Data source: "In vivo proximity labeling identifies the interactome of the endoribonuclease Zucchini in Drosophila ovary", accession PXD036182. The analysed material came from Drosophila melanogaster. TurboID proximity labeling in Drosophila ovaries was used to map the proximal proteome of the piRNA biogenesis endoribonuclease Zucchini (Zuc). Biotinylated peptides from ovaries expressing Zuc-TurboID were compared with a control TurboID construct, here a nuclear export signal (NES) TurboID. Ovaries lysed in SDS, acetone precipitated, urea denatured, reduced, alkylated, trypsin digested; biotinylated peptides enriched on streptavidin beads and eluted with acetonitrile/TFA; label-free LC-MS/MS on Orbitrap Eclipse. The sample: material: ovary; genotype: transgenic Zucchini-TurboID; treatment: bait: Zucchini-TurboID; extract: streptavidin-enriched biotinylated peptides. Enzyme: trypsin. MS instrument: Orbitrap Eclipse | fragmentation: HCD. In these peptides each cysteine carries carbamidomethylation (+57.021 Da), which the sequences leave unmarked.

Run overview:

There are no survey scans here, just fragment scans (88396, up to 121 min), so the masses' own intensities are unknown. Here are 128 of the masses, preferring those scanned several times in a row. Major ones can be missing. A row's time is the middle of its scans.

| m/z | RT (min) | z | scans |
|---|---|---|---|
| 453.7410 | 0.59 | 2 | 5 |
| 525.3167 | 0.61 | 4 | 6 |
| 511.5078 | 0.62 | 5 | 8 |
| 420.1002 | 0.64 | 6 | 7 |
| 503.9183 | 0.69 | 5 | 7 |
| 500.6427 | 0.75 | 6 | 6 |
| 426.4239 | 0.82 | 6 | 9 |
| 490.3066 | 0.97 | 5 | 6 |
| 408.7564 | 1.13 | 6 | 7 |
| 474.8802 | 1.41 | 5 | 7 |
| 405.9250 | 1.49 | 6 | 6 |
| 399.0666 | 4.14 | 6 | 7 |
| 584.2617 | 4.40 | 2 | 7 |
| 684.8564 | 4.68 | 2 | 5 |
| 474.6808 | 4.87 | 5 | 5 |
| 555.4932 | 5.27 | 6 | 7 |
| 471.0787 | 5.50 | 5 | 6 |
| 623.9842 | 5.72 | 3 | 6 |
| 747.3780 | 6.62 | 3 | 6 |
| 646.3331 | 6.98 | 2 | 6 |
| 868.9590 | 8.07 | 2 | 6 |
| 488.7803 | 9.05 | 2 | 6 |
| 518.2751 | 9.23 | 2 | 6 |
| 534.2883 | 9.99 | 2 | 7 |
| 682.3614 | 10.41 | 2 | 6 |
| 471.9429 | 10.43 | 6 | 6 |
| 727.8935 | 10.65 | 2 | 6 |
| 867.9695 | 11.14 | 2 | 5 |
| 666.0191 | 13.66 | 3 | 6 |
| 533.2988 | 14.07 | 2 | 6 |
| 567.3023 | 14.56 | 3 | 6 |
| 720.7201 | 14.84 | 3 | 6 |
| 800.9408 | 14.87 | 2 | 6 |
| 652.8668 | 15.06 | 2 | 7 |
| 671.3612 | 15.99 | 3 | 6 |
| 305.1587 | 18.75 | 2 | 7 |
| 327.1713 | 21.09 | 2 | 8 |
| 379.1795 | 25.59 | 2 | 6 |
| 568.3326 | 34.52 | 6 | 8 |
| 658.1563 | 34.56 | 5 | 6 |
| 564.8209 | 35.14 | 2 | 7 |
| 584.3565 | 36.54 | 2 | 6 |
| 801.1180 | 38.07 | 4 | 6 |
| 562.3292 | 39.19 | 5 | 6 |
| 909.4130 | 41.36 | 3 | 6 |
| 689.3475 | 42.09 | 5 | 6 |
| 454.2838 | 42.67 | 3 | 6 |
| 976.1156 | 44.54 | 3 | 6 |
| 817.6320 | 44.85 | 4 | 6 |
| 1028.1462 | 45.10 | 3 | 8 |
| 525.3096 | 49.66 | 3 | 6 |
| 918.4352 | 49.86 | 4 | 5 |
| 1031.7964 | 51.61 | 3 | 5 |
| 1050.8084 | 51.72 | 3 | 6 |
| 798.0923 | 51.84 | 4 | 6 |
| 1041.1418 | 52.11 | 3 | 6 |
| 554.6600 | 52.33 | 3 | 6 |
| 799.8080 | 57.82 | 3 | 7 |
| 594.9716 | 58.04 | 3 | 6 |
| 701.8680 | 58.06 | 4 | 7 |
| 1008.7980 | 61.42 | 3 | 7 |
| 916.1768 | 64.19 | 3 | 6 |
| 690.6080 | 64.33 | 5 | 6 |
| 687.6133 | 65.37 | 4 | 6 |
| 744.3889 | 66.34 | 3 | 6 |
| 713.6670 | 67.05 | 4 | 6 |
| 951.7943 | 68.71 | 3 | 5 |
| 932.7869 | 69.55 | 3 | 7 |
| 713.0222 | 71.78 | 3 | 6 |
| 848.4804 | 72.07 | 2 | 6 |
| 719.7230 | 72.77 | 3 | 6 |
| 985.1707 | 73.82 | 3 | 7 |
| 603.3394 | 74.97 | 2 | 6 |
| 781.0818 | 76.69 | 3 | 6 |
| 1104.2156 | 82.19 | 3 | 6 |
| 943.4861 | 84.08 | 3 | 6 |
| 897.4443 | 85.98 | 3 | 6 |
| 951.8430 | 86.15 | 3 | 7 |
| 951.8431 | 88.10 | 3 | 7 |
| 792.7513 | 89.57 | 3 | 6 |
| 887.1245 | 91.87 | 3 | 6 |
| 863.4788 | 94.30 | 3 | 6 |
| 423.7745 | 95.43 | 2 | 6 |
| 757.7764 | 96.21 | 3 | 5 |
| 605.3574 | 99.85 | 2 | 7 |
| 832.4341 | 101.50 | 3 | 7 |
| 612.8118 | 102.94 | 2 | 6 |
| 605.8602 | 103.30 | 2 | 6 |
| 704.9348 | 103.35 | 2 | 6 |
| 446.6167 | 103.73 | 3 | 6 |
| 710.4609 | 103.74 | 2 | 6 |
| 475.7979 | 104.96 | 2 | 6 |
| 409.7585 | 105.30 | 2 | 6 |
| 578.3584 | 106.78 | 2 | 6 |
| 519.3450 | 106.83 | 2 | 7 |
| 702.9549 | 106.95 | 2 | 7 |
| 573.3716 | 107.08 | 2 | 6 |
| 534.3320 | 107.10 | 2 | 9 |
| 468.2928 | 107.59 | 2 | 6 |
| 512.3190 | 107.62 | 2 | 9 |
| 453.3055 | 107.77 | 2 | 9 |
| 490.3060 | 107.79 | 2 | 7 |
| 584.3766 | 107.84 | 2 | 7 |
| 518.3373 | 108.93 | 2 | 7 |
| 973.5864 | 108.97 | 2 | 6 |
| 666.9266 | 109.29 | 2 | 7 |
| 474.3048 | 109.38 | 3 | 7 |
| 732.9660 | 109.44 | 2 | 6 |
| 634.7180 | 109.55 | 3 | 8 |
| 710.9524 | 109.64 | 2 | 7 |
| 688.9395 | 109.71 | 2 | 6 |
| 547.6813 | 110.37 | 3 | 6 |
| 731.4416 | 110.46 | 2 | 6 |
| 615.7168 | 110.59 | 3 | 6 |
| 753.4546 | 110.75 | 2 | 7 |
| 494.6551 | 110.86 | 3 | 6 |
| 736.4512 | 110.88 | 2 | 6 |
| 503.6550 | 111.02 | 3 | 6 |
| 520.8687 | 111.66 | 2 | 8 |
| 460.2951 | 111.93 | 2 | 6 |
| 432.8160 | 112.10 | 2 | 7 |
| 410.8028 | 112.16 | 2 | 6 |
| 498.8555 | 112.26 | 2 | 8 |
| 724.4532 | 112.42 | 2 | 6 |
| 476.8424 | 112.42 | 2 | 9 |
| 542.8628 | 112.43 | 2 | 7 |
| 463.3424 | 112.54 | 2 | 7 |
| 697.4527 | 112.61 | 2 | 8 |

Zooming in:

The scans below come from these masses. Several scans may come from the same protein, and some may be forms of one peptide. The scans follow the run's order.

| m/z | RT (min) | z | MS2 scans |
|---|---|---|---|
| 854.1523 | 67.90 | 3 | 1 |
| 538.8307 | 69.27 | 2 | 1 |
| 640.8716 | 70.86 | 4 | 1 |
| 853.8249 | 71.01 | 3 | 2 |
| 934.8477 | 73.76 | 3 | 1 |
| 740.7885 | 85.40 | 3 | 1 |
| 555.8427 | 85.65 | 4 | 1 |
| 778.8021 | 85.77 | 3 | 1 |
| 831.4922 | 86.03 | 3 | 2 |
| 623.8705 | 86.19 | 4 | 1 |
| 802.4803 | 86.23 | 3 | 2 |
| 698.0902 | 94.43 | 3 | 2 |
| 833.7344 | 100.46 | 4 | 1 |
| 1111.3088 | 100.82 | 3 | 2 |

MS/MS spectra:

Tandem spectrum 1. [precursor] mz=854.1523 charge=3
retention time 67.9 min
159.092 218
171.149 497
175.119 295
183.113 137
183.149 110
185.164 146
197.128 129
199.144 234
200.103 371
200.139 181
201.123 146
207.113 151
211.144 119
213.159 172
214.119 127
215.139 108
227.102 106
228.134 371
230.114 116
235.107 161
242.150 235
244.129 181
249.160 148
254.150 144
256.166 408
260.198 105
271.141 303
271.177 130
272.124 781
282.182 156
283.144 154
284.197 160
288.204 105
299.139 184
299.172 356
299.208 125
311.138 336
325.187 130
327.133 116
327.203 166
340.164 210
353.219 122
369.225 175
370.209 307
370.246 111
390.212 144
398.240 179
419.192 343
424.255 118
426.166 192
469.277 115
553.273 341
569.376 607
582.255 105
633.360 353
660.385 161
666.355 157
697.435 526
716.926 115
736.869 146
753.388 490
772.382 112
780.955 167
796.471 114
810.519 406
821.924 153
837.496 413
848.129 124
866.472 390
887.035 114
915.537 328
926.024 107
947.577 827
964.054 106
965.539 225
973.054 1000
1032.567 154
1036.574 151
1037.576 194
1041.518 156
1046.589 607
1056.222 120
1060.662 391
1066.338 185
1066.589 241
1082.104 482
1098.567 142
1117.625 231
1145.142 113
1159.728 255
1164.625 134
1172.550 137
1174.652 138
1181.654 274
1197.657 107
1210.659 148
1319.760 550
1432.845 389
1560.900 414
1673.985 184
Fragment matches: y(1)+ at 175.12, y(2)+ at 288.20, y(5)+ at 569.38, y(6)+ at 697.44, y(7)+ at 810.52, y(8)+ at 947.58, y(9)+ at 1060.66, y(10)+ at 1159.73, y(11)+ at 1319.76, y(11)++ at 660.39, y(12)+ at 1432.85, y(12)++ at 716.93, y(13)+ at 1560.90, y(13)++ at 780.96, y(14)+ at 1673.99, y(14)++ at 837.50, y(15)++ at 887.04, y(16)++ at 915.54, y(17)++ at 973.05, y(18)++ at 1046.59, y(19)++ at 1082.10, y(20)++ at 1117.63, y(22)++ at 1181.65, b(2)+ at 199.14, b(3)+ at 256.17, b(4)+ at 327.20, b(5)+ at 398.24, b(6)+ at 469.28, y(2)-NH3+ at 271.18, a(2)+ at 171.15, a(4)+ at 299.21, a(5)+ at 370.25, int VI-CO at 185.16, int GAA at 200.10, int VI at 213.16, int AAA at 214.12, int VGA at 228.13, int IQ at 242.15, int GAAA at 271.14, int N(+0.98)GV at 272.12, int PAI at 282.18, int VGAA at 299.17, int FN(+0.98)GV at 419.19
Leading candidate: VVGAAAFN(+0.98)GVIQLCVIHLQPAIIR (prob. 99%)
Source protein: Nucleolar complex protein 2 (Noc2, Q9VIF0)

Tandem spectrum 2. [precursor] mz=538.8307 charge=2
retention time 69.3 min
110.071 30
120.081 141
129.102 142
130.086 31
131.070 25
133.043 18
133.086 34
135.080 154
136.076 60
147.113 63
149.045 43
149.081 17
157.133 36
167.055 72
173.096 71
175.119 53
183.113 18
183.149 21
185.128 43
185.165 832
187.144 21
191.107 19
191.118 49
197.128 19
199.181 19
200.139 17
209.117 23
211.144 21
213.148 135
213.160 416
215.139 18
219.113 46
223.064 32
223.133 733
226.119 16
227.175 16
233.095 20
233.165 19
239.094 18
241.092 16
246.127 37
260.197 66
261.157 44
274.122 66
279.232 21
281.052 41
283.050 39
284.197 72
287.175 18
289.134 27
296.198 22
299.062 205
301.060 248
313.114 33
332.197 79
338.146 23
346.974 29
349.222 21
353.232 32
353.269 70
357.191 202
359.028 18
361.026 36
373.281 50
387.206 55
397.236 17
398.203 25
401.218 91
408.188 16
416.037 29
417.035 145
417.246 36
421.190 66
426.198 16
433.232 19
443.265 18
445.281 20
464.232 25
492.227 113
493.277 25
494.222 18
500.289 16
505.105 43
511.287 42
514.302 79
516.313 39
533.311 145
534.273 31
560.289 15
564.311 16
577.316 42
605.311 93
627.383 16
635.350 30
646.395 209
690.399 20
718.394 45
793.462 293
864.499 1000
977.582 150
Fragment matches: y(1)+ at 147.11, y(2)+ at 260.20, y(3)+ at 373.28, y(4)+ at 533.31, y(5)+ at 646.40, y(6)+ at 793.46, y(6)++ at 397.24, y(7)+ at 864.50, y(8)+ at 977.58, b(2)+ at 213.16, b(3)+ at 284.20, y(1)-H2O+ at 129.10, y(1)-NH3+ at 130.09, a(2)+ at 185.17, int LA-CO at 157.13, int LA at 185.13, int AF-CO at 191.12, int IL-CO at 199.18, int AF at 219.11, int IL at 227.18, int FL-CO at 233.17, int LC-CO at 246.13, int FL at 261.16, int LC at 274.12, int LAF at 332.20, int LCI at 387.21, int FLC at 421.19, int LAFL at 445.28, int AFLC at 492.23, int LCIL at 500.29, int FLCI at 534.27, F immonium at 120.08, C(cam) immonium at 133.04
Leading candidate: VLAFLCILK (prob. 99%)
Source protein: Nucleolar complex protein 2 (Noc2, Q9VIF0)

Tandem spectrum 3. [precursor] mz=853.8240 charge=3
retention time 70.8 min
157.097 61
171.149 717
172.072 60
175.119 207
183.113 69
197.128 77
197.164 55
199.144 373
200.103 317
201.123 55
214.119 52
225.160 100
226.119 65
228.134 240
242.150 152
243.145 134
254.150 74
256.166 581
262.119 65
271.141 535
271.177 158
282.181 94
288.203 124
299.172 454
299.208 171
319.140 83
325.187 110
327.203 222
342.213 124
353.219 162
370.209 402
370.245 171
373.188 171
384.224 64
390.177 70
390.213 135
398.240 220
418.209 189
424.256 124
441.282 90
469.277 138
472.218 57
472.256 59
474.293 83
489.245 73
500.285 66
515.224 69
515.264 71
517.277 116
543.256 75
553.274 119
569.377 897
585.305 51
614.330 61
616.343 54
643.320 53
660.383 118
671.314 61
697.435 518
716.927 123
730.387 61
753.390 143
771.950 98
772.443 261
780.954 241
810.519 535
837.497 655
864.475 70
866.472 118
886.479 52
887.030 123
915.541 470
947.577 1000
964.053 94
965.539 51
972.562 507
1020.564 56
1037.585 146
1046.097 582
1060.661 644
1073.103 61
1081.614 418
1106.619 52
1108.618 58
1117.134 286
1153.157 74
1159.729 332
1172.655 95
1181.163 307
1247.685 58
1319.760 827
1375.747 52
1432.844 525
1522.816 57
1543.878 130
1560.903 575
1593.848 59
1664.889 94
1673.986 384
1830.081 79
Against scan 1, this peptide measures about 0.98 Da lighter. Shared peaks include scan 1's y(12)+, y(12)++, y(13)+, y(13)++, y(14)+, y(14)++, y(15)++ and y(16)++. Moved by the same mass, divided by the ion's charge: that scan's y(17)++ to 972.56, y(18)++ to 1046.10, y(19)++ to 1081.61, y(20)++ to 1117.13, y(22)++ to 1181.16.
Fragment matches: y(1)+ at 175.12, y(2)+ at 288.20, y(5)+ at 569.38, y(6)+ at 697.44, y(7)+ at 810.52, y(8)+ at 947.58, y(8)++ at 474.29, y(9)+ at 1060.66, y(10)+ at 1159.73, y(11)+ at 1319.76, y(11)++ at 660.38, y(12)+ at 1432.84, y(12)++ at 716.93, y(13)+ at 1560.90, y(13)++ at 780.95, y(14)+ at 1673.99, y(14)++ at 837.50, y(15)++ at 887.03, y(16)+ at 1830.08, y(16)++ at 915.54, y(17)++ at 972.56, y(18)++ at 1046.10, y(19)++ at 1081.61, y(20)++ at 1117.13, y(22)++ at 1181.16, b(2)+ at 199.14, b(3)+ at 256.17, b(4)+ at 327.20, b(5)+ at 398.24, b(6)+ at 469.28, b(7)+ at 616.34, b(8)+ at 730.39, b(10)+ at 886.48, y(2)-NH3+ at 271.18, y(13)-NH3+ at 1543.88, y(13)-NH3++ at 772.44, y(17)-NH3++ at 964.05, y(18)-NH3++ at 1037.59, y(19)-NH3++ at 1073.10, y(20)-NH3++ at 1108.62, y(22)-NH3++ at 1172.66, b(17)-H2O++ at 866.47, a(2)+ at 171.15, a(4)+ at 299.21, a(5)+ at 370.25, a(6)+ at 441.28, int VG at 157.10, int NG at 172.07, int GAA at 200.10, int AAA at 214.12, int QP at 226.12, int VGA at 228.13, int IQ at 242.15, int FN at 262.12, int NGV at 271.14, int PAI at 282.18, int VGAA at 299.17, int FNG at 319.14, int LCV at 373.19, int NGVI at 384.22, int AFNG at 390.18, int FNGV at 418.21, int IQLC at 515.26
Leading candidate: VVGAAAFNGVIQLCVIHLQPAIIR (prob. 99%)
Source protein: Nucleolar complex protein 2 (Noc2, Q9VIF0)

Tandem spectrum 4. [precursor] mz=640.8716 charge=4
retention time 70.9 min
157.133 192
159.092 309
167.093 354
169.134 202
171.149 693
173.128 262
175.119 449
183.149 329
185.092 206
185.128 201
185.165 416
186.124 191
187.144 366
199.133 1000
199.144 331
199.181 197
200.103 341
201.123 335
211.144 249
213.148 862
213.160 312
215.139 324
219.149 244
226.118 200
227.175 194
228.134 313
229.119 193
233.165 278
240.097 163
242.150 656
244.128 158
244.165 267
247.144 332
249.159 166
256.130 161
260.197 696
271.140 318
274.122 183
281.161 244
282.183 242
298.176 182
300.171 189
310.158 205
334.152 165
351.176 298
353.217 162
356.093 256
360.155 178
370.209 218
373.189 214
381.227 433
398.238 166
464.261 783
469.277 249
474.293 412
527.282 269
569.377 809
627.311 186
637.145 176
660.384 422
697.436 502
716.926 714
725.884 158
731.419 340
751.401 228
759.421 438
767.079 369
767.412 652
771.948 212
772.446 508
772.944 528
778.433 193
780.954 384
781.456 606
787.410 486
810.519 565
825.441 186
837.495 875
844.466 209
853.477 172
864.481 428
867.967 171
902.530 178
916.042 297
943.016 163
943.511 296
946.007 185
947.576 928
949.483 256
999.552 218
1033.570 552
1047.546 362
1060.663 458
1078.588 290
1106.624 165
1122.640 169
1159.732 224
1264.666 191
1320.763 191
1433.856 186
Fragment matches: y(1)+ at 175.12, y(5)+ at 569.38, y(6)+ at 697.44, y(7)+ at 810.52, y(8)+ at 947.58, y(8)++ at 474.29, y(9)+ at 1060.66, y(10)+ at 1159.73, y(11)++ at 660.38, y(12)++ at 716.93, y(13)++ at 780.95, y(14)++ at 837.50, b(2)+ at 199.14, b(5)+ at 398.24, b(6)+ at 469.28, b(9)+ at 787.41, y(13)-NH3++ at 772.45, a(2)+ at 171.15, int GAA at 200.10, int VGA at 228.13, int NGV at 271.14, int PAI at 282.18, int LCV at 373.19, y(13)-NH3++ 13C at 772.94, y(13)++ 13C at 781.46
Leading candidate: VVGAAAFNGVIQLCVIHLQPAIIR as its M+1 isotope (prob. 99%)
Source protein: Nucleolar complex protein 2 (Noc2, Q9VIF0)

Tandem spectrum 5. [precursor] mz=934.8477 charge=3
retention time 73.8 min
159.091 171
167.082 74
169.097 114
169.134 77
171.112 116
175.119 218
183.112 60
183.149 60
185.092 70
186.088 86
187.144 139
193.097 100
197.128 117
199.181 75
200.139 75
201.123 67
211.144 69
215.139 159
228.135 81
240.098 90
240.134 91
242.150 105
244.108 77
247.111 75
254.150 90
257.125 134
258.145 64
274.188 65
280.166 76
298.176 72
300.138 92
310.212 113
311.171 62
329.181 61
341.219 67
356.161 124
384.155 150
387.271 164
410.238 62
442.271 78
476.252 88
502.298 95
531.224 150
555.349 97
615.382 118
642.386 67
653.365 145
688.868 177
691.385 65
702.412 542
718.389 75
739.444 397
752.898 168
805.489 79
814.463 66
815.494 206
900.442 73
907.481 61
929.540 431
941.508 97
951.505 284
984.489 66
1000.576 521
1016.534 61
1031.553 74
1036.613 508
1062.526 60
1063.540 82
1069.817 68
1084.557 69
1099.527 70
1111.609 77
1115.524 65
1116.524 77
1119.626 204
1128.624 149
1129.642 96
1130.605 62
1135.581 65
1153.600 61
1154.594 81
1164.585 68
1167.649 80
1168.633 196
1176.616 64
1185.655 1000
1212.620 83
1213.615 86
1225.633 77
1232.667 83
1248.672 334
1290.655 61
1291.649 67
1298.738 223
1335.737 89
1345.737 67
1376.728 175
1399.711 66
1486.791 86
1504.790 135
Fragment matches: y(1)+ at 175.12, y(2)+ at 274.19, y(3)+ at 387.27, y(4)+ at 502.30, y(5)+ at 615.38, y(6)+ at 702.41, y(7)+ at 815.49, y(8)+ at 929.54, y(9)+ at 1000.58, y(11)+ at 1185.66, y(12)+ at 1298.74, b(2)+ at 215.14, b(5)+ at 555.35, b(7)+ at 805.49, b(9)+ at 1119.63, b(10)+ at 1248.67, b(11)+ at 1376.73, b(11)++ at 688.87, b(12)+ at 1504.79, b(12)++ at 752.90, y(10)-NH3+ at 1111.61, y(11)-H2O+ at 1167.65, y(11)-NH3+ at 1168.63, b(2)-H2O+ at 197.13, b(3)-H2O+ at 310.21, a(2)+ at 187.14, int LG at 171.11, int IS-H2O at 183.11, int GQ at 186.09, int LN-CO at 200.14, int IS at 201.12, int LN at 228.14, int QL at 242.15, int QQ at 257.13, int TLN-H2O at 311.17, int TLN at 329.18, int LNL at 341.22, W immonium at 159.09
Leading candidate: ITLNLLHQWEQQLGQANISIDIVR (prob. 99%)
Source protein: Nucleolar complex protein 2 (Noc2, Q9VIF0)

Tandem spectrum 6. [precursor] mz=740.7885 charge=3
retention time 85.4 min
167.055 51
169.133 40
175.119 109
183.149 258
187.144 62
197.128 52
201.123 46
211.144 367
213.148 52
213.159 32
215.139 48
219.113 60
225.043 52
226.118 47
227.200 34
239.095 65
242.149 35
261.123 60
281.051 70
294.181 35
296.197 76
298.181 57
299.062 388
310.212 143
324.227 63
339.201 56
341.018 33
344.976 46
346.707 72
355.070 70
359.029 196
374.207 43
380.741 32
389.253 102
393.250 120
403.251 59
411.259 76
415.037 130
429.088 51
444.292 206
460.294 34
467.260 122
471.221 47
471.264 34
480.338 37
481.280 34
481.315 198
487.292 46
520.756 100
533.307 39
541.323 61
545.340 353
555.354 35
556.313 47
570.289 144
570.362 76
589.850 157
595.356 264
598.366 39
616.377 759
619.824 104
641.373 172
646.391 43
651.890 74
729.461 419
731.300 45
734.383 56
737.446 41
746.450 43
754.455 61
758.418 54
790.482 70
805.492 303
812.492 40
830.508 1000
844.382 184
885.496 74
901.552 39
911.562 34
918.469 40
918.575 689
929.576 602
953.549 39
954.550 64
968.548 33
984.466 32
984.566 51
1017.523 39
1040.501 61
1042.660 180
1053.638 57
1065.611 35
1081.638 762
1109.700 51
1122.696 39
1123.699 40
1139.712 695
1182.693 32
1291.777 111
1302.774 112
Fragment matches: y(1)+ at 175.12, y(4)+ at 444.29, y(5)+ at 545.34, y(6)+ at 616.38, y(7)+ at 729.46, y(8)+ at 830.51, y(9)+ at 929.58, y(10)+ at 1042.66, y(11)+ at 1139.71, y(11)++ at 570.36, y(12)+ at 1302.77, y(12)++ at 651.89, b(5)+ at 595.36, b(5)++ at 298.18, b(6)++ at 346.71, b(7)+ at 805.49, b(7)++ at 403.25, b(8)+ at 918.58, b(9)+ at 1081.64, b(9)++ at 541.32, b(10)++ at 589.85, b(11)+ at 1291.78, b(11)++ at 646.39, b(13)++ at 746.45, y(6)-H2O+ at 598.37, y(8)-H2O+ at 812.49, y(9)-H2O+ at 911.56, y(11)-NH3+ at 1122.70, b(8)-NH3+ at 901.55, b(13)-H2O++ at 737.45, a(9)+ at 1053.64, int PL-CO at 183.15, int TI-CO at 187.14, int TI-H2O at 197.13, int VT at 201.12, int PL at 211.14, int LV at 213.16, int TI at 215.14, int PQ at 226.12, int QL at 242.15, int YP at 261.12, int PLV at 310.21, int PLI at 324.23, int PQL at 339.20, int IYP at 374.21, int PLVT at 411.26, int PQLQ at 467.26, int PLIY at 487.29, y(11)-NH3+ 13C at 1123.70
Leading candidate: KPQLQPLIYPLVTIATGVIR (prob. 99%)
Source protein: Nucleolar complex protein 2 (Noc2, Q9VIF0)

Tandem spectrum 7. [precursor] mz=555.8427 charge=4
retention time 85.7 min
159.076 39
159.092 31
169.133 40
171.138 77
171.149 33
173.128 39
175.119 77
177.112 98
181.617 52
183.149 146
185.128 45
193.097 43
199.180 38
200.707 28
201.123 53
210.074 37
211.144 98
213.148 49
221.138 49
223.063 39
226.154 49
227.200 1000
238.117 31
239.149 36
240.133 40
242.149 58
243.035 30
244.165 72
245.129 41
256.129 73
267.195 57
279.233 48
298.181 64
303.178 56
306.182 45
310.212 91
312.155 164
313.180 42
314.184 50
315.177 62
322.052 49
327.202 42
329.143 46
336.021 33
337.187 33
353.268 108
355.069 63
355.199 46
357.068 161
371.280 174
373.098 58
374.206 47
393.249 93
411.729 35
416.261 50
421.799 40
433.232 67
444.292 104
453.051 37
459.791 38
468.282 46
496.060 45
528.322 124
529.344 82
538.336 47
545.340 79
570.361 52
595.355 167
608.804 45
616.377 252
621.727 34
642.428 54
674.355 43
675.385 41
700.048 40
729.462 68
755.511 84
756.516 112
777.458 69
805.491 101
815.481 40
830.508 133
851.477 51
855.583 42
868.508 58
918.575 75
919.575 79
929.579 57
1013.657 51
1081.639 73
The same neutral mass as scan 6, at another charge and at about the same time. Recurring here: that scan's y(1)+, y(4)+, y(5)+, y(6)+, y(7)+, y(8)+, y(9)+ and y(11)++.
Fragment matches: y(1)+ at 175.12, y(4)+ at 444.29, y(5)+ at 545.34, y(6)+ at 616.38, y(7)+ at 729.46, y(8)+ at 830.51, y(9)+ at 929.58, y(11)++ at 570.36, b(2)+ at 226.15, b(5)+ at 595.36, b(5)++ at 298.18, b(7)+ at 805.49, b(8)+ at 918.58, b(8)++ at 459.79, b(9)+ at 1081.64, b(3)-NH3+ at 337.19, b(6)-NH3+ at 675.39, int PLV at 310.21, int IYP at 374.21, b(8)+ 13C at 919.58
Leading candidate: KPQLQPLIYPLVTIATGVIR (prob. 99%)
Source protein: Nucleolar complex protein 2 (Noc2, Q9VIF0)

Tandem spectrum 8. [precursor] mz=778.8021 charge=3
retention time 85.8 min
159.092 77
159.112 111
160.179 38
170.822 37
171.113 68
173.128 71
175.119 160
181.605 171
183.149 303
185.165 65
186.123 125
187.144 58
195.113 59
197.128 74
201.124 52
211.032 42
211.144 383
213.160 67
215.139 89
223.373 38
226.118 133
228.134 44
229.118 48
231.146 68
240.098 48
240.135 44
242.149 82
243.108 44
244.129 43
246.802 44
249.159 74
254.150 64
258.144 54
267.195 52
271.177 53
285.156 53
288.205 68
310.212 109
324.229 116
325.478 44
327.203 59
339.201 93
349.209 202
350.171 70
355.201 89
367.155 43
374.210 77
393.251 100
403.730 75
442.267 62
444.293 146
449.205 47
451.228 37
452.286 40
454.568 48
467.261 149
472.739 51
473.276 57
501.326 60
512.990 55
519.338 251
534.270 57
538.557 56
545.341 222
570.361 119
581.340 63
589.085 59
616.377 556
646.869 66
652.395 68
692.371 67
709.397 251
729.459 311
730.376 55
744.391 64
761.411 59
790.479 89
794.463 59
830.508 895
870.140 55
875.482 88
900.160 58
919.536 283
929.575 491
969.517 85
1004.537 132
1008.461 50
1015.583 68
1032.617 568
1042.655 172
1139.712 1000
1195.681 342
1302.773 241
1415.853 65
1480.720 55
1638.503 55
Relative to scan 6, this peptide measures about 114.04 Da heavier. Shared peaks include scan 6's y(6)+, y(7)+, y(8)+, y(9)+, y(10)+, y(11)+, y(11)++ and y(12)+. Moved by the same mass, divided by the ion's charge: scan 6's b(5)+ to 709.40 (b(6)+ here), b(5)++ to 355.20 (b(6)++ here), b(6)++ to 403.73 (b(7)++ here), b(7)+ to 919.54 (b(8)+ here), b(8)+ to 1032.62 (b(9)+ here).
Fragment matches: y(1)+ at 175.12, y(2)+ at 288.21, y(4)+ at 444.29, y(5)+ at 545.34, y(6)+ at 616.38, y(7)+ at 729.46, y(8)+ at 830.51, y(9)+ at 929.58, y(10)+ at 1042.66, y(11)+ at 1139.71, y(11)++ at 570.36, y(12)+ at 1302.77, y(13)+ at 1415.85, b(5)+ at 581.34, b(6)+ at 709.40, b(6)++ at 355.20, b(7)++ at 403.73, b(8)+ at 919.54, b(9)+ at 1032.62, b(10)+ at 1195.68, b(11)++ at 646.87, y(2)-NH3+ at 271.18, b(2)-NH3+ at 226.12, b(4)-NH3+ at 451.23, b(6)-NH3+ at 692.37, b(9)-NH3+ at 1015.58, b(14)-H2O++ at 794.46, int VT-CO at 173.13, int PL-CO at 183.15, int LV-CO at 185.17, int TI-CO at 187.14, int TI-H2O at 197.13, int VT at 201.12, int PL at 211.14, int LV at 213.16, int TI at 215.14, int TGV-H2O at 240.14, int QL at 242.15, int TGV at 258.14, int PLV at 310.21, int PLI at 324.23, int PQL at 339.20, int IYP at 374.21, int LQPL at 452.29, int PQLQ at 467.26, int YPLV at 473.28
Leading candidate: NKPQLQPLIYPLVTIATGVIR (prob. 99%)
Source protein: Nucleolar complex protein 2 (Noc2, Q9VIF0)

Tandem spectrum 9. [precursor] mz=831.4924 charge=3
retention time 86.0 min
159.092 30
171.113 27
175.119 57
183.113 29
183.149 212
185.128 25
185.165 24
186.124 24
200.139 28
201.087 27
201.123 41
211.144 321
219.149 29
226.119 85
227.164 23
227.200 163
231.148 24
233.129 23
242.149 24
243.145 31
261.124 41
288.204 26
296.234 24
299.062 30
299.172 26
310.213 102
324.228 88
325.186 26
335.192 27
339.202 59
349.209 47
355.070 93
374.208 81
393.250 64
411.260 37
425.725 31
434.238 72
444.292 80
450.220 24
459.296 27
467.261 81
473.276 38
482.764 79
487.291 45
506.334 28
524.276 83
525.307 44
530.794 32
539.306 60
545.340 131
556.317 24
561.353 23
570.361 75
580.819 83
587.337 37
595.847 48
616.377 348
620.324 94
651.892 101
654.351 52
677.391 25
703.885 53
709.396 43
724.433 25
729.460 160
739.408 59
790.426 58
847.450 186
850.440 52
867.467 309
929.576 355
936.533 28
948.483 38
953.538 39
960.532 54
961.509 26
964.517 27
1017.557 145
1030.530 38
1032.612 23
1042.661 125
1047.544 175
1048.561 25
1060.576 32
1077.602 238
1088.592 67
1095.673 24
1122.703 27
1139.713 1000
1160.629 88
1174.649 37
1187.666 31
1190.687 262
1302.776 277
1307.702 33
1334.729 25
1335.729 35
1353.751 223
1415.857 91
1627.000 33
Compared with scan 8, this peptide measures about 158.07 Da heavier. Recurring here: scan 8's y(6)+, y(7)+, y(9)+, y(10)+, y(11)+, y(11)++, y(12)+ and y(13)+. Moved by the same mass, divided by the ion's charge: scan 8's b(5)+ to 739.41 (b(7)+ here), b(6)+ to 867.47 (b(8)+ here), b(6)++ to 434.24 (b(8)++ here), b(7)++ to 482.76 (b(9)++ here), b(8)+ to 1077.60 (b(10)+ here).
Fragment matches: y(1)+ at 175.12, y(2)+ at 288.20, y(4)+ at 444.29, y(5)+ at 545.34, y(6)+ at 616.38, y(7)+ at 729.46, y(9)+ at 929.58, y(10)+ at 1042.66, y(11)+ at 1139.71, y(11)++ at 570.36, y(12)+ at 1302.78, y(12)++ at 651.89, y(13)+ at 1415.86, b(7)+ at 739.41, b(8)+ at 867.47, b(8)++ at 434.24, b(9)+ at 964.52, b(9)++ at 482.76, b(10)+ at 1077.60, b(10)++ at 539.31, b(11)+ at 1190.69, b(11)++ at 595.85, b(12)+ at 1353.75, y(11)-H2O++ at 561.35, b(8)-NH3+ at 850.44, b(8)-NH3++ at 425.73, b(10)-NH3+ at 1060.58, b(10)-NH3++ at 530.79, b(11)-NH3++ at 587.34, b(12)-H2O+ at 1335.73, int VT-H2O at 183.11, int PL-CO at 183.15, int IA at 185.13, int VT at 201.12, int PL at 211.14, int PQ at 226.12, int YP-CO at 233.13, int QL at 242.15, int NK at 243.15, int YP at 261.12, int PLV at 310.21, int PLI at 324.23, int PQL at 339.20, int IYP at 374.21, int PLVT at 411.26, int PQLQ at 467.26, int YPLV at 473.28, int PLIY at 487.29
Leading candidate: SANKPQLQPLIYPLVTIATGVIR (prob. 99%)
Source protein: Nucleolar complex protein 2 (Noc2, Q9VIF0)

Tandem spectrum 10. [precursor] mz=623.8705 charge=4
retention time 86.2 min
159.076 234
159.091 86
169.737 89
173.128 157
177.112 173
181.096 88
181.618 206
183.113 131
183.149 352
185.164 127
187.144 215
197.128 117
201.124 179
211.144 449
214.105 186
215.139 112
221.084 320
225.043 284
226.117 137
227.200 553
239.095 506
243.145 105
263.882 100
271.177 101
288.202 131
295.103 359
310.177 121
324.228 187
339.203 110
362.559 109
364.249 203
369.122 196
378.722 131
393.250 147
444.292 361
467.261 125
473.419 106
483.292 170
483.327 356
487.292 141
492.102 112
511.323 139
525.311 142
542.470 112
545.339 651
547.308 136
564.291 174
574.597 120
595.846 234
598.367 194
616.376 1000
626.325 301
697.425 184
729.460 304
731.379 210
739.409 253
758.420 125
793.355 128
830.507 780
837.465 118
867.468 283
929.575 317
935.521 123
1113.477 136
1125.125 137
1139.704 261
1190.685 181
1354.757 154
Same neutral mass as scan 9, in a different charge state and at about the same time. The peaks in common include that scan's b(11)++, y(2)+, y(4)+, y(5)+, y(6)+, y(7)+, y(9)+ and y(11)+.
Fragment matches: y(2)+ at 288.20, y(4)+ at 444.29, y(5)+ at 545.34, y(6)+ at 616.38, y(7)+ at 729.46, y(8)+ at 830.51, y(9)+ at 929.58, y(11)+ at 1139.70, b(2)+ at 159.08, b(6)+ at 626.33, b(7)+ at 739.41, b(8)+ at 867.47, b(11)+ at 1190.69, b(11)++ at 595.85, y(2)-NH3+ at 271.18, y(6)-H2O+ at 598.37, int PLI at 324.23, int PQL at 339.20, int PQLQ at 467.26, int PLIY at 487.29, int PLIYPL at 697.43
Leading candidate: SANKPQLQPLIYPLVTIATGVIR (prob. 99%)
Source protein: Nucleolar complex protein 2 (Noc2, Q9VIF0)

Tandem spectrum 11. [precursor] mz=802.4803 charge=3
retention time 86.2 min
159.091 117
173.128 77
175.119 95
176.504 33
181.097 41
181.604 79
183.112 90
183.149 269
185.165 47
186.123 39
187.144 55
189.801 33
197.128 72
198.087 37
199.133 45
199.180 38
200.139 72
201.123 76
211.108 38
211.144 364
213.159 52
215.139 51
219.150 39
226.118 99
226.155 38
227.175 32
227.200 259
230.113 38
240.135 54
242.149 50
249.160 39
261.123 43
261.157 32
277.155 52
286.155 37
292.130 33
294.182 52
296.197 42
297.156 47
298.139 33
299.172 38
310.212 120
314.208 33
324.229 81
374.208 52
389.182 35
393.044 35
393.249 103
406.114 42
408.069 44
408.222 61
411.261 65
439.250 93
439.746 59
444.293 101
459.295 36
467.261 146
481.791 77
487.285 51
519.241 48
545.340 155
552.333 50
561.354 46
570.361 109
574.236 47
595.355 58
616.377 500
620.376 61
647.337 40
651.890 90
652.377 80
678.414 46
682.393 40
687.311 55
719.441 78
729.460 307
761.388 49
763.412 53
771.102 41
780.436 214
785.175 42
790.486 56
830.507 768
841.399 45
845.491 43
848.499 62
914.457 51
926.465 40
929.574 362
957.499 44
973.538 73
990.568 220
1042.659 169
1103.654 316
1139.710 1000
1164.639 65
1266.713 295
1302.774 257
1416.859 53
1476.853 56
Relative to scan 8, the neutral mass is about 71.03 Da heavier. Shared peaks include scan 8's y(6)+, y(7)+, y(8)+, y(9)+, y(10)+, y(11)+, y(11)++ and y(12)+. Shifted by that mass, divided by the ion's charge: scan 8's b(5)+ to 652.38 (b(6)+ here), b(6)+ to 780.44 (b(7)+ here), b(7)++ to 439.25 (b(8)++ here), b(8)+ to 990.57 (b(9)+ here), b(9)+ to 1103.65 (b(10)+ here).
Fragment matches: y(1)+ at 175.12, y(4)+ at 444.29, y(5)+ at 545.34, y(6)+ at 616.38, y(7)+ at 729.46, y(8)+ at 830.51, y(9)+ at 929.57, y(10)+ at 1042.66, y(11)+ at 1139.71, y(11)++ at 570.36, y(12)+ at 1302.77, y(12)++ at 651.89, b(6)+ at 652.38, b(7)+ at 780.44, b(8)++ at 439.25, b(9)+ at 990.57, b(10)+ at 1103.65, b(10)++ at 552.33, b(11)+ at 1266.71, b(12)++ at 682.39, b(13)+ at 1476.85, y(11)-H2O++ at 561.35, b(3)-NH3+ at 297.16, b(7)-NH3+ at 763.41, b(9)-NH3+ at 973.54, int VT-CO at 173.13, int VT-H2O at 183.11, int PL-CO at 183.15, int LV-CO at 185.17, int TI-CO at 187.14, int TI-H2O at 197.13, int LI-CO at 199.18, int VT at 201.12, int PL at 211.14, int LV at 213.16, int TI at 215.14, int PQ at 226.12, int KP at 226.16, int LI at 227.18, int ATG at 230.11, int QL at 242.15, int IY-CO at 249.16, int YP at 261.12, int IY at 277.16, int LVT-H2O at 296.20, int PLV at 310.21, int LVT at 314.21, int PLI at 324.23, int IYP at 374.21, int PLVT at 411.26, int PQLQ at 467.26
Leading candidate: ANKPQLQPLIYPLVTIATGVIR (prob. 98%)
Source protein: Nucleolar complex protein 2 (Noc2, Q9VIF0)

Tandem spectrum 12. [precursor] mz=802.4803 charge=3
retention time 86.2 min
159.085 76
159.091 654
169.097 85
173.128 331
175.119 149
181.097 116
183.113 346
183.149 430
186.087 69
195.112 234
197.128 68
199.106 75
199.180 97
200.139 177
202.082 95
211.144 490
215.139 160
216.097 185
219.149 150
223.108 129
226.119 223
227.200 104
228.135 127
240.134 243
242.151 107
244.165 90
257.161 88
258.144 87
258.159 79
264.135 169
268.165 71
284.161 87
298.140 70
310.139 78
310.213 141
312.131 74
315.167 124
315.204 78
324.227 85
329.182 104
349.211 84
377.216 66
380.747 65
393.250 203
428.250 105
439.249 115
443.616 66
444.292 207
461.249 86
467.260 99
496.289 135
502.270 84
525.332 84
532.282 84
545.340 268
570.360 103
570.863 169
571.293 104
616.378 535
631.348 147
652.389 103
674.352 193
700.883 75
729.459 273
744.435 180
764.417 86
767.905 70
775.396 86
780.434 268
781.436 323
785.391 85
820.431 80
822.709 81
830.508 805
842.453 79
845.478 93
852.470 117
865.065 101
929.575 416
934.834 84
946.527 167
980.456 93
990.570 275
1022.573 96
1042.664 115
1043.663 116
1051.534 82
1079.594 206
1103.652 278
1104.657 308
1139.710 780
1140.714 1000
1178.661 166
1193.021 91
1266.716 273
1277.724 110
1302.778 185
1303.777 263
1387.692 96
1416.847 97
The same precursor as scan 11 and at about the same time. Shared peaks include that scan's y(6)+, y(7)+, y(8)+, y(9)+, y(10)+, y(11)+, y(11)++ and y(12)+.
Fragment matches: y(1)+ at 175.12, y(4)+ at 444.29, y(5)+ at 545.34, y(6)+ at 616.38, y(7)+ at 729.46, y(8)+ at 830.51, y(9)+ at 929.58, y(10)+ at 1042.66, y(11)+ at 1139.71, y(11)++ at 570.36, y(12)+ at 1302.78, b(2)+ at 186.09, b(7)+ at 780.43, b(8)++ at 439.25, b(9)+ at 990.57, b(10)+ at 1103.65, b(11)+ at 1266.72, int TGV-H2O at 240.13, int TGV at 258.14, int PLV at 310.21, int PLI at 324.23, int ATGV at 329.18, int PQLQ at 467.26, y(10)+ 13C at 1043.66, b(10)+ 13C at 1104.66, y(11)+ 13C at 1140.71, y(12)+ 13C at 1303.78
Leading candidate: ANKPQLQPLIYPLVTIATGVIR (prob. 99%)
Source protein: Nucleolar complex protein 2 (Noc2, Q9VIF0)

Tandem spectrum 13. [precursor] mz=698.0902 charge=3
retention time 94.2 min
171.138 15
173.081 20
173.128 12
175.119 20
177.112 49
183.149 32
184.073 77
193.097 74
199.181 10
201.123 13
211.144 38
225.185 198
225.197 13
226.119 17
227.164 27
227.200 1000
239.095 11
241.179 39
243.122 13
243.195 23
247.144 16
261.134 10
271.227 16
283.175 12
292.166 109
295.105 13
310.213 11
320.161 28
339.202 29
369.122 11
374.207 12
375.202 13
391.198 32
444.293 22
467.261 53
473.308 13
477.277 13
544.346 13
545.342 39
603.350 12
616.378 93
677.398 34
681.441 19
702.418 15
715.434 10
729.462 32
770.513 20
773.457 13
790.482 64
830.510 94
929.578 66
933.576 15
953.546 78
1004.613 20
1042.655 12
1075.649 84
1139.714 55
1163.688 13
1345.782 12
Compared with scan 7, the neutral mass is about 128.09 Da lighter. Recurring here: scan 7's y(1)+, y(4)+, y(5)+, y(6)+, y(7)+, y(8)+ and y(9)+. Moved by the same mass: that scan's b(5)+ to 467.26 (b(4)+ here), b(7)+ to 677.40 (b(6)+ here), b(8)+ to 790.48 (b(7)+ here), b(9)+ to 953.55 (b(8)+ here).
Fragment matches: y(1)+ at 175.12, y(4)+ at 444.29, y(5)+ at 545.34, y(6)+ at 616.38, y(7)+ at 729.46, y(8)+ at 830.51, y(9)+ at 929.58, y(10)+ at 1042.66, y(11)+ at 1139.71, b(2)+ at 226.12, b(3)+ at 339.20, b(4)+ at 467.26, b(6)+ at 677.40, b(7)+ at 790.48, b(8)+ at 953.55, b(10)+ at 1163.69, b(7)-NH3+ at 773.46, b(12)-H2O+ at 1345.78, int PLV at 310.21, int IYP at 374.21
Leading candidate: PQLQPLIYPLVTIATGVIR (prob. 99%)
Source protein: Nucleolar complex protein 2 (Noc2, Q9VIF0)

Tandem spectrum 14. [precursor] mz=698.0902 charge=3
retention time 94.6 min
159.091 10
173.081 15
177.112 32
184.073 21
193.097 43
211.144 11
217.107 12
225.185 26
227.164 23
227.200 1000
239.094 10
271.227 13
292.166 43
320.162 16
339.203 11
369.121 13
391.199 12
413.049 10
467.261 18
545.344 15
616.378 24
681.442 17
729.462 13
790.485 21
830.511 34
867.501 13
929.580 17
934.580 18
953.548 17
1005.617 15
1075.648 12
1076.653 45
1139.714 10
Same precursor as scan 13 and at about the same time. The peaks in common include that scan's b(7)+, b(8)+, y(5)+, y(6)+, y(7)+, y(8)+, y(9)+ and y(11)+.
Fragment matches: y(5)+ at 545.34, y(6)+ at 616.38, y(7)+ at 729.46, y(8)+ at 830.51, y(9)+ at 929.58, y(11)+ at 1139.71, b(3)+ at 339.20, b(4)+ at 467.26, b(7)+ at 790.49, b(8)+ at 953.55
Leading candidate: PQLQPLIYPLVTIATGVIR (prob. 90%)
Source protein: Nucleolar complex protein 2 (Noc2, Q9VIF0)

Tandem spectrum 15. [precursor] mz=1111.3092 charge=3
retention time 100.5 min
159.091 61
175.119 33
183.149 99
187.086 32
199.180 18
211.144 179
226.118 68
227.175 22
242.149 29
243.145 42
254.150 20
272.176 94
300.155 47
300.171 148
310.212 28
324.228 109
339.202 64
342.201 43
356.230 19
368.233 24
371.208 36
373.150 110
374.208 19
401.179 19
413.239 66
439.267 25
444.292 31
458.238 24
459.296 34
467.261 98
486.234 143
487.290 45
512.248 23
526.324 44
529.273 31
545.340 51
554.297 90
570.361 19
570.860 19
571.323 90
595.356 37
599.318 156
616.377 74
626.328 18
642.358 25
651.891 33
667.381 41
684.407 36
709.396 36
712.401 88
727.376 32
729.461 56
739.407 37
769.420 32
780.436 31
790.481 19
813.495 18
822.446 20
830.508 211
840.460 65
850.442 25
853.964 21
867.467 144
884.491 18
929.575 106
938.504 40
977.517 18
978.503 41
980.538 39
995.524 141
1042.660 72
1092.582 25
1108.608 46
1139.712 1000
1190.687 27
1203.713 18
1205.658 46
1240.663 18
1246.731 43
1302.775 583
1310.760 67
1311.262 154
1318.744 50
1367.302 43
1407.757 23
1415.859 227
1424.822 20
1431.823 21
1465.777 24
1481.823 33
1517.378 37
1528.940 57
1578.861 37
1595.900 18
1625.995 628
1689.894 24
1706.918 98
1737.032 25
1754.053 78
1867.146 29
Against scan 9, the neutral mass is about 839.45 Da heavier. The peaks in common include scan 9's y(7)+, y(9)+, y(10)+, y(11)+, y(11)++, y(12)+, y(12)++ and y(13)+. Moved by the same mass, divided by the ion's charge: scan 9's b(7)+ to 1578.86 (b(15)+ here), b(8)+ to 1706.92 (b(16)+ here), b(8)++ to 853.96 (b(16)++ here).
Fragment matches: y(1)+ at 175.12, y(4)+ at 444.29, y(5)+ at 545.34, y(6)+ at 616.38, y(7)+ at 729.46, y(8)+ at 830.51, y(9)+ at 929.58, y(10)+ at 1042.66, y(11)+ at 1139.71, y(11)++ at 570.36, y(12)+ at 1302.78, y(12)++ at 651.89, y(13)+ at 1415.86, y(14)+ at 1528.94, y(15)+ at 1626.00, y(15)++ at 813.50, y(16)+ at 1754.05, y(17)+ at 1867.15, y(23)++ at 1246.73, y(25)++ at 1310.76, y(26)++ at 1367.30, b(2)+ at 300.17, b(3)+ at 371.21, b(4)+ at 486.23, b(5)+ at 599.32, b(6)+ at 712.40, b(7)+ at 769.42, b(8)+ at 840.46, b(12)+ at 1240.66, b(14)+ at 1465.78, b(15)+ at 1578.86, b(16)+ at 1706.92, b(16)++ at 853.96, y(7)-H2O++ at 356.23, y(16)-NH3+ at 1737.03, b(8)-H2O+ at 822.45, b(16)-NH3+ at 1689.89, a(2)+ at 272.18, a(4)+ at 458.24, a(5)+ at 571.32, a(6)+ at 684.41, int PL-CO at 183.15, int LL-CO at 199.18, int PL at 211.14, int PQ at 226.12, int LL at 227.18, int QL at 242.15, int NK at 243.15, int ADL at 300.16, int PLV at 310.21, int PLI at 324.23, int PQL at 339.20, int DLL at 342.20, int WAD at 373.15, int IYP at 374.21, int ADLL at 413.24, int PQLQ at 467.26, int PLIY at 487.29, W immonium at 159.09, y(11)++ 13C at 570.86, y(25)++ 13C at 1311.26
Leading candidate: LWADLLGASANKPQLQPLIYPLVTIATGVIR (prob. 99%)
Source protein: Nucleolar complex protein 2 (Noc2, Q9VIF0)

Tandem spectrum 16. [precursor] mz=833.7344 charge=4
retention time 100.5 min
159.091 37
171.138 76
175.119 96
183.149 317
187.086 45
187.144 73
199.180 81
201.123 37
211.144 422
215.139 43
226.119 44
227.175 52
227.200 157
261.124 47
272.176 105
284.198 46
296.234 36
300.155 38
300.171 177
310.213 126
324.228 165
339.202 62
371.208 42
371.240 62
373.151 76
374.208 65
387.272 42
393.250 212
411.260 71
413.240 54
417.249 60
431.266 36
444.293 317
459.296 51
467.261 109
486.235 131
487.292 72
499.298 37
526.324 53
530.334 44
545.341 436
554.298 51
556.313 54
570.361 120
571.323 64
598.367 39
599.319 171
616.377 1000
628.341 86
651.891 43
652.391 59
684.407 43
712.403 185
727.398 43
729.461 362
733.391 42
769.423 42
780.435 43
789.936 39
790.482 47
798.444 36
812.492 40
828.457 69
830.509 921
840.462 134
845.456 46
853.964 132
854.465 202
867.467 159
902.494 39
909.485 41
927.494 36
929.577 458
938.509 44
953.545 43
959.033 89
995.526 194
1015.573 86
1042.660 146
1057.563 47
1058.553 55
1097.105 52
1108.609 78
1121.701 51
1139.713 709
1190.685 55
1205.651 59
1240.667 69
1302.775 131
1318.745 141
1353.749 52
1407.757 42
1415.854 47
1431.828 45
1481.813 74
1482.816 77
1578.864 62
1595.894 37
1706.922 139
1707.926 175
Same neutral mass as scan 15, in a different charge state and at about the same time. Shared peaks include scan 15's y(8)+, y(9)+, y(10)+, y(11)+, y(11)++, y(12)+, y(12)++ and y(13)+.
Fragment matches: y(1)+ at 175.12, y(3)+ at 387.27, y(4)+ at 444.29, y(5)+ at 545.34, y(6)+ at 616.38, y(7)+ at 729.46, y(8)+ at 830.51, y(9)+ at 929.58, y(10)+ at 1042.66, y(11)+ at 1139.71, y(11)++ at 570.36, y(12)+ at 1302.78, y(12)++ at 651.89, y(13)+ at 1415.85, b(2)+ at 300.17, b(3)+ at 371.21, b(4)+ at 486.24, b(5)+ at 599.32, b(6)+ at 712.40, b(7)+ at 769.42, b(8)+ at 840.46, b(9)+ at 927.49, b(12)+ at 1240.67, b(14)++ at 733.39, b(15)+ at 1578.86, b(15)++ at 789.94, b(16)+ at 1706.92, b(16)++ at 853.96, b(17)++ at 902.49, b(18)++ at 959.03, b(19)++ at 1015.57, b(20)++ at 1097.11, y(6)-H2O+ at 598.37, y(8)-H2O+ at 812.49, y(11)-H2O+ at 1121.70, b(9)-H2O+ at 909.49, b(16)-NH3++ at 845.46, a(2)+ at 272.18, a(5)+ at 571.32, a(6)+ at 684.41, int PL-CO at 183.15, int TI-CO at 187.14, int VT at 201.12, int PL at 211.14, int TI at 215.14, int PQ at 226.12, int YP at 261.12, int ADL at 300.16, int PLV at 310.21, int PLI at 324.23, int PQL at 339.20, int WAD at 373.15, int IYP at 374.21, int PLVT at 411.26, int ADLL at 413.24, int PQLQ at 467.26, int PLIY at 487.29, W immonium at 159.09, y(12)++ 13C at 652.39, b(16)++ 13C at 854.47, b(16)+ 13C at 1707.93
Leading candidate: LWADLLGASANKPQLQPLIYPLVTIATGVIR (prob. 99%)
Source protein: Nucleolar complex protein 2 (Noc2, Q9VIF0)
Probable second peptide in the scan: IIGFVPTILQIVM(+15.99)QTTVEQPVR (3+, m/z 833.47): b(2)+ at 227.18, b(3)+ at 284.20, y(3)+ at 371.24, b(4)+ at 431.27, y(4)+ at 499.30, b(5)+ at 530.33, y(5)+ at 628.34, y(7)+ at 828.46, y(9)+ at 1057.56

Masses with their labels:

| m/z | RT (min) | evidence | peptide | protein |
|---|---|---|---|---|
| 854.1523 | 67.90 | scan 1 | VVGAAAFN(+0.98)GVIQLCVIHLQPAIIR | Noc2 |
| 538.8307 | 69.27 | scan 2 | VLAFLCILK | Noc2 |
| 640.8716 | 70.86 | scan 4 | VVGAAAFNGVIQLCVIHLQPAIIR as its M+1 isotope | Noc2 |
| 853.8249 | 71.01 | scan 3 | VVGAAAFNGVIQLCVIHLQPAIIR | Noc2 |
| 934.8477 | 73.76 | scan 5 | ITLNLLHQWEQQLGQANISIDIVR | Noc2 |
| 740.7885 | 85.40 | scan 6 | KPQLQPLIYPLVTIATGVIR | Noc2 |
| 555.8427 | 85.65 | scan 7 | KPQLQPLIYPLVTIATGVIR | Noc2 |
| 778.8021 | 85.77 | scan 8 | NKPQLQPLIYPLVTIATGVIR | Noc2 |
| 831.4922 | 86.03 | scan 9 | SANKPQLQPLIYPLVTIATGVIR | Noc2 |
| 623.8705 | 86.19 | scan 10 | SANKPQLQPLIYPLVTIATGVIR | Noc2 |
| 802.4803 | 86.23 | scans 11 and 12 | ANKPQLQPLIYPLVTIATGVIR | Noc2 |
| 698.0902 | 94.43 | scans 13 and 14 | PQLQPLIYPLVTIATGVIR | Noc2 |
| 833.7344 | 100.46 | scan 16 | LWADLLGASANKPQLQPLIYPLVTIATGVIR | Noc2 |
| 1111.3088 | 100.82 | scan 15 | LWADLLGASANKPQLQPLIYPLVTIATGVIR | Noc2 |

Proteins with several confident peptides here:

- Scans 1, 2, 3, 4, 5, 6, 7, 8, 9, 10, 11, 12, 13, 14, 15 and 16: 9 peptides of Nucleolar complex protein 2 (Noc2, Q9VIF0). These scans cover residues 164-187, 219-242, 328-336 and 431-461 of its 766 residues.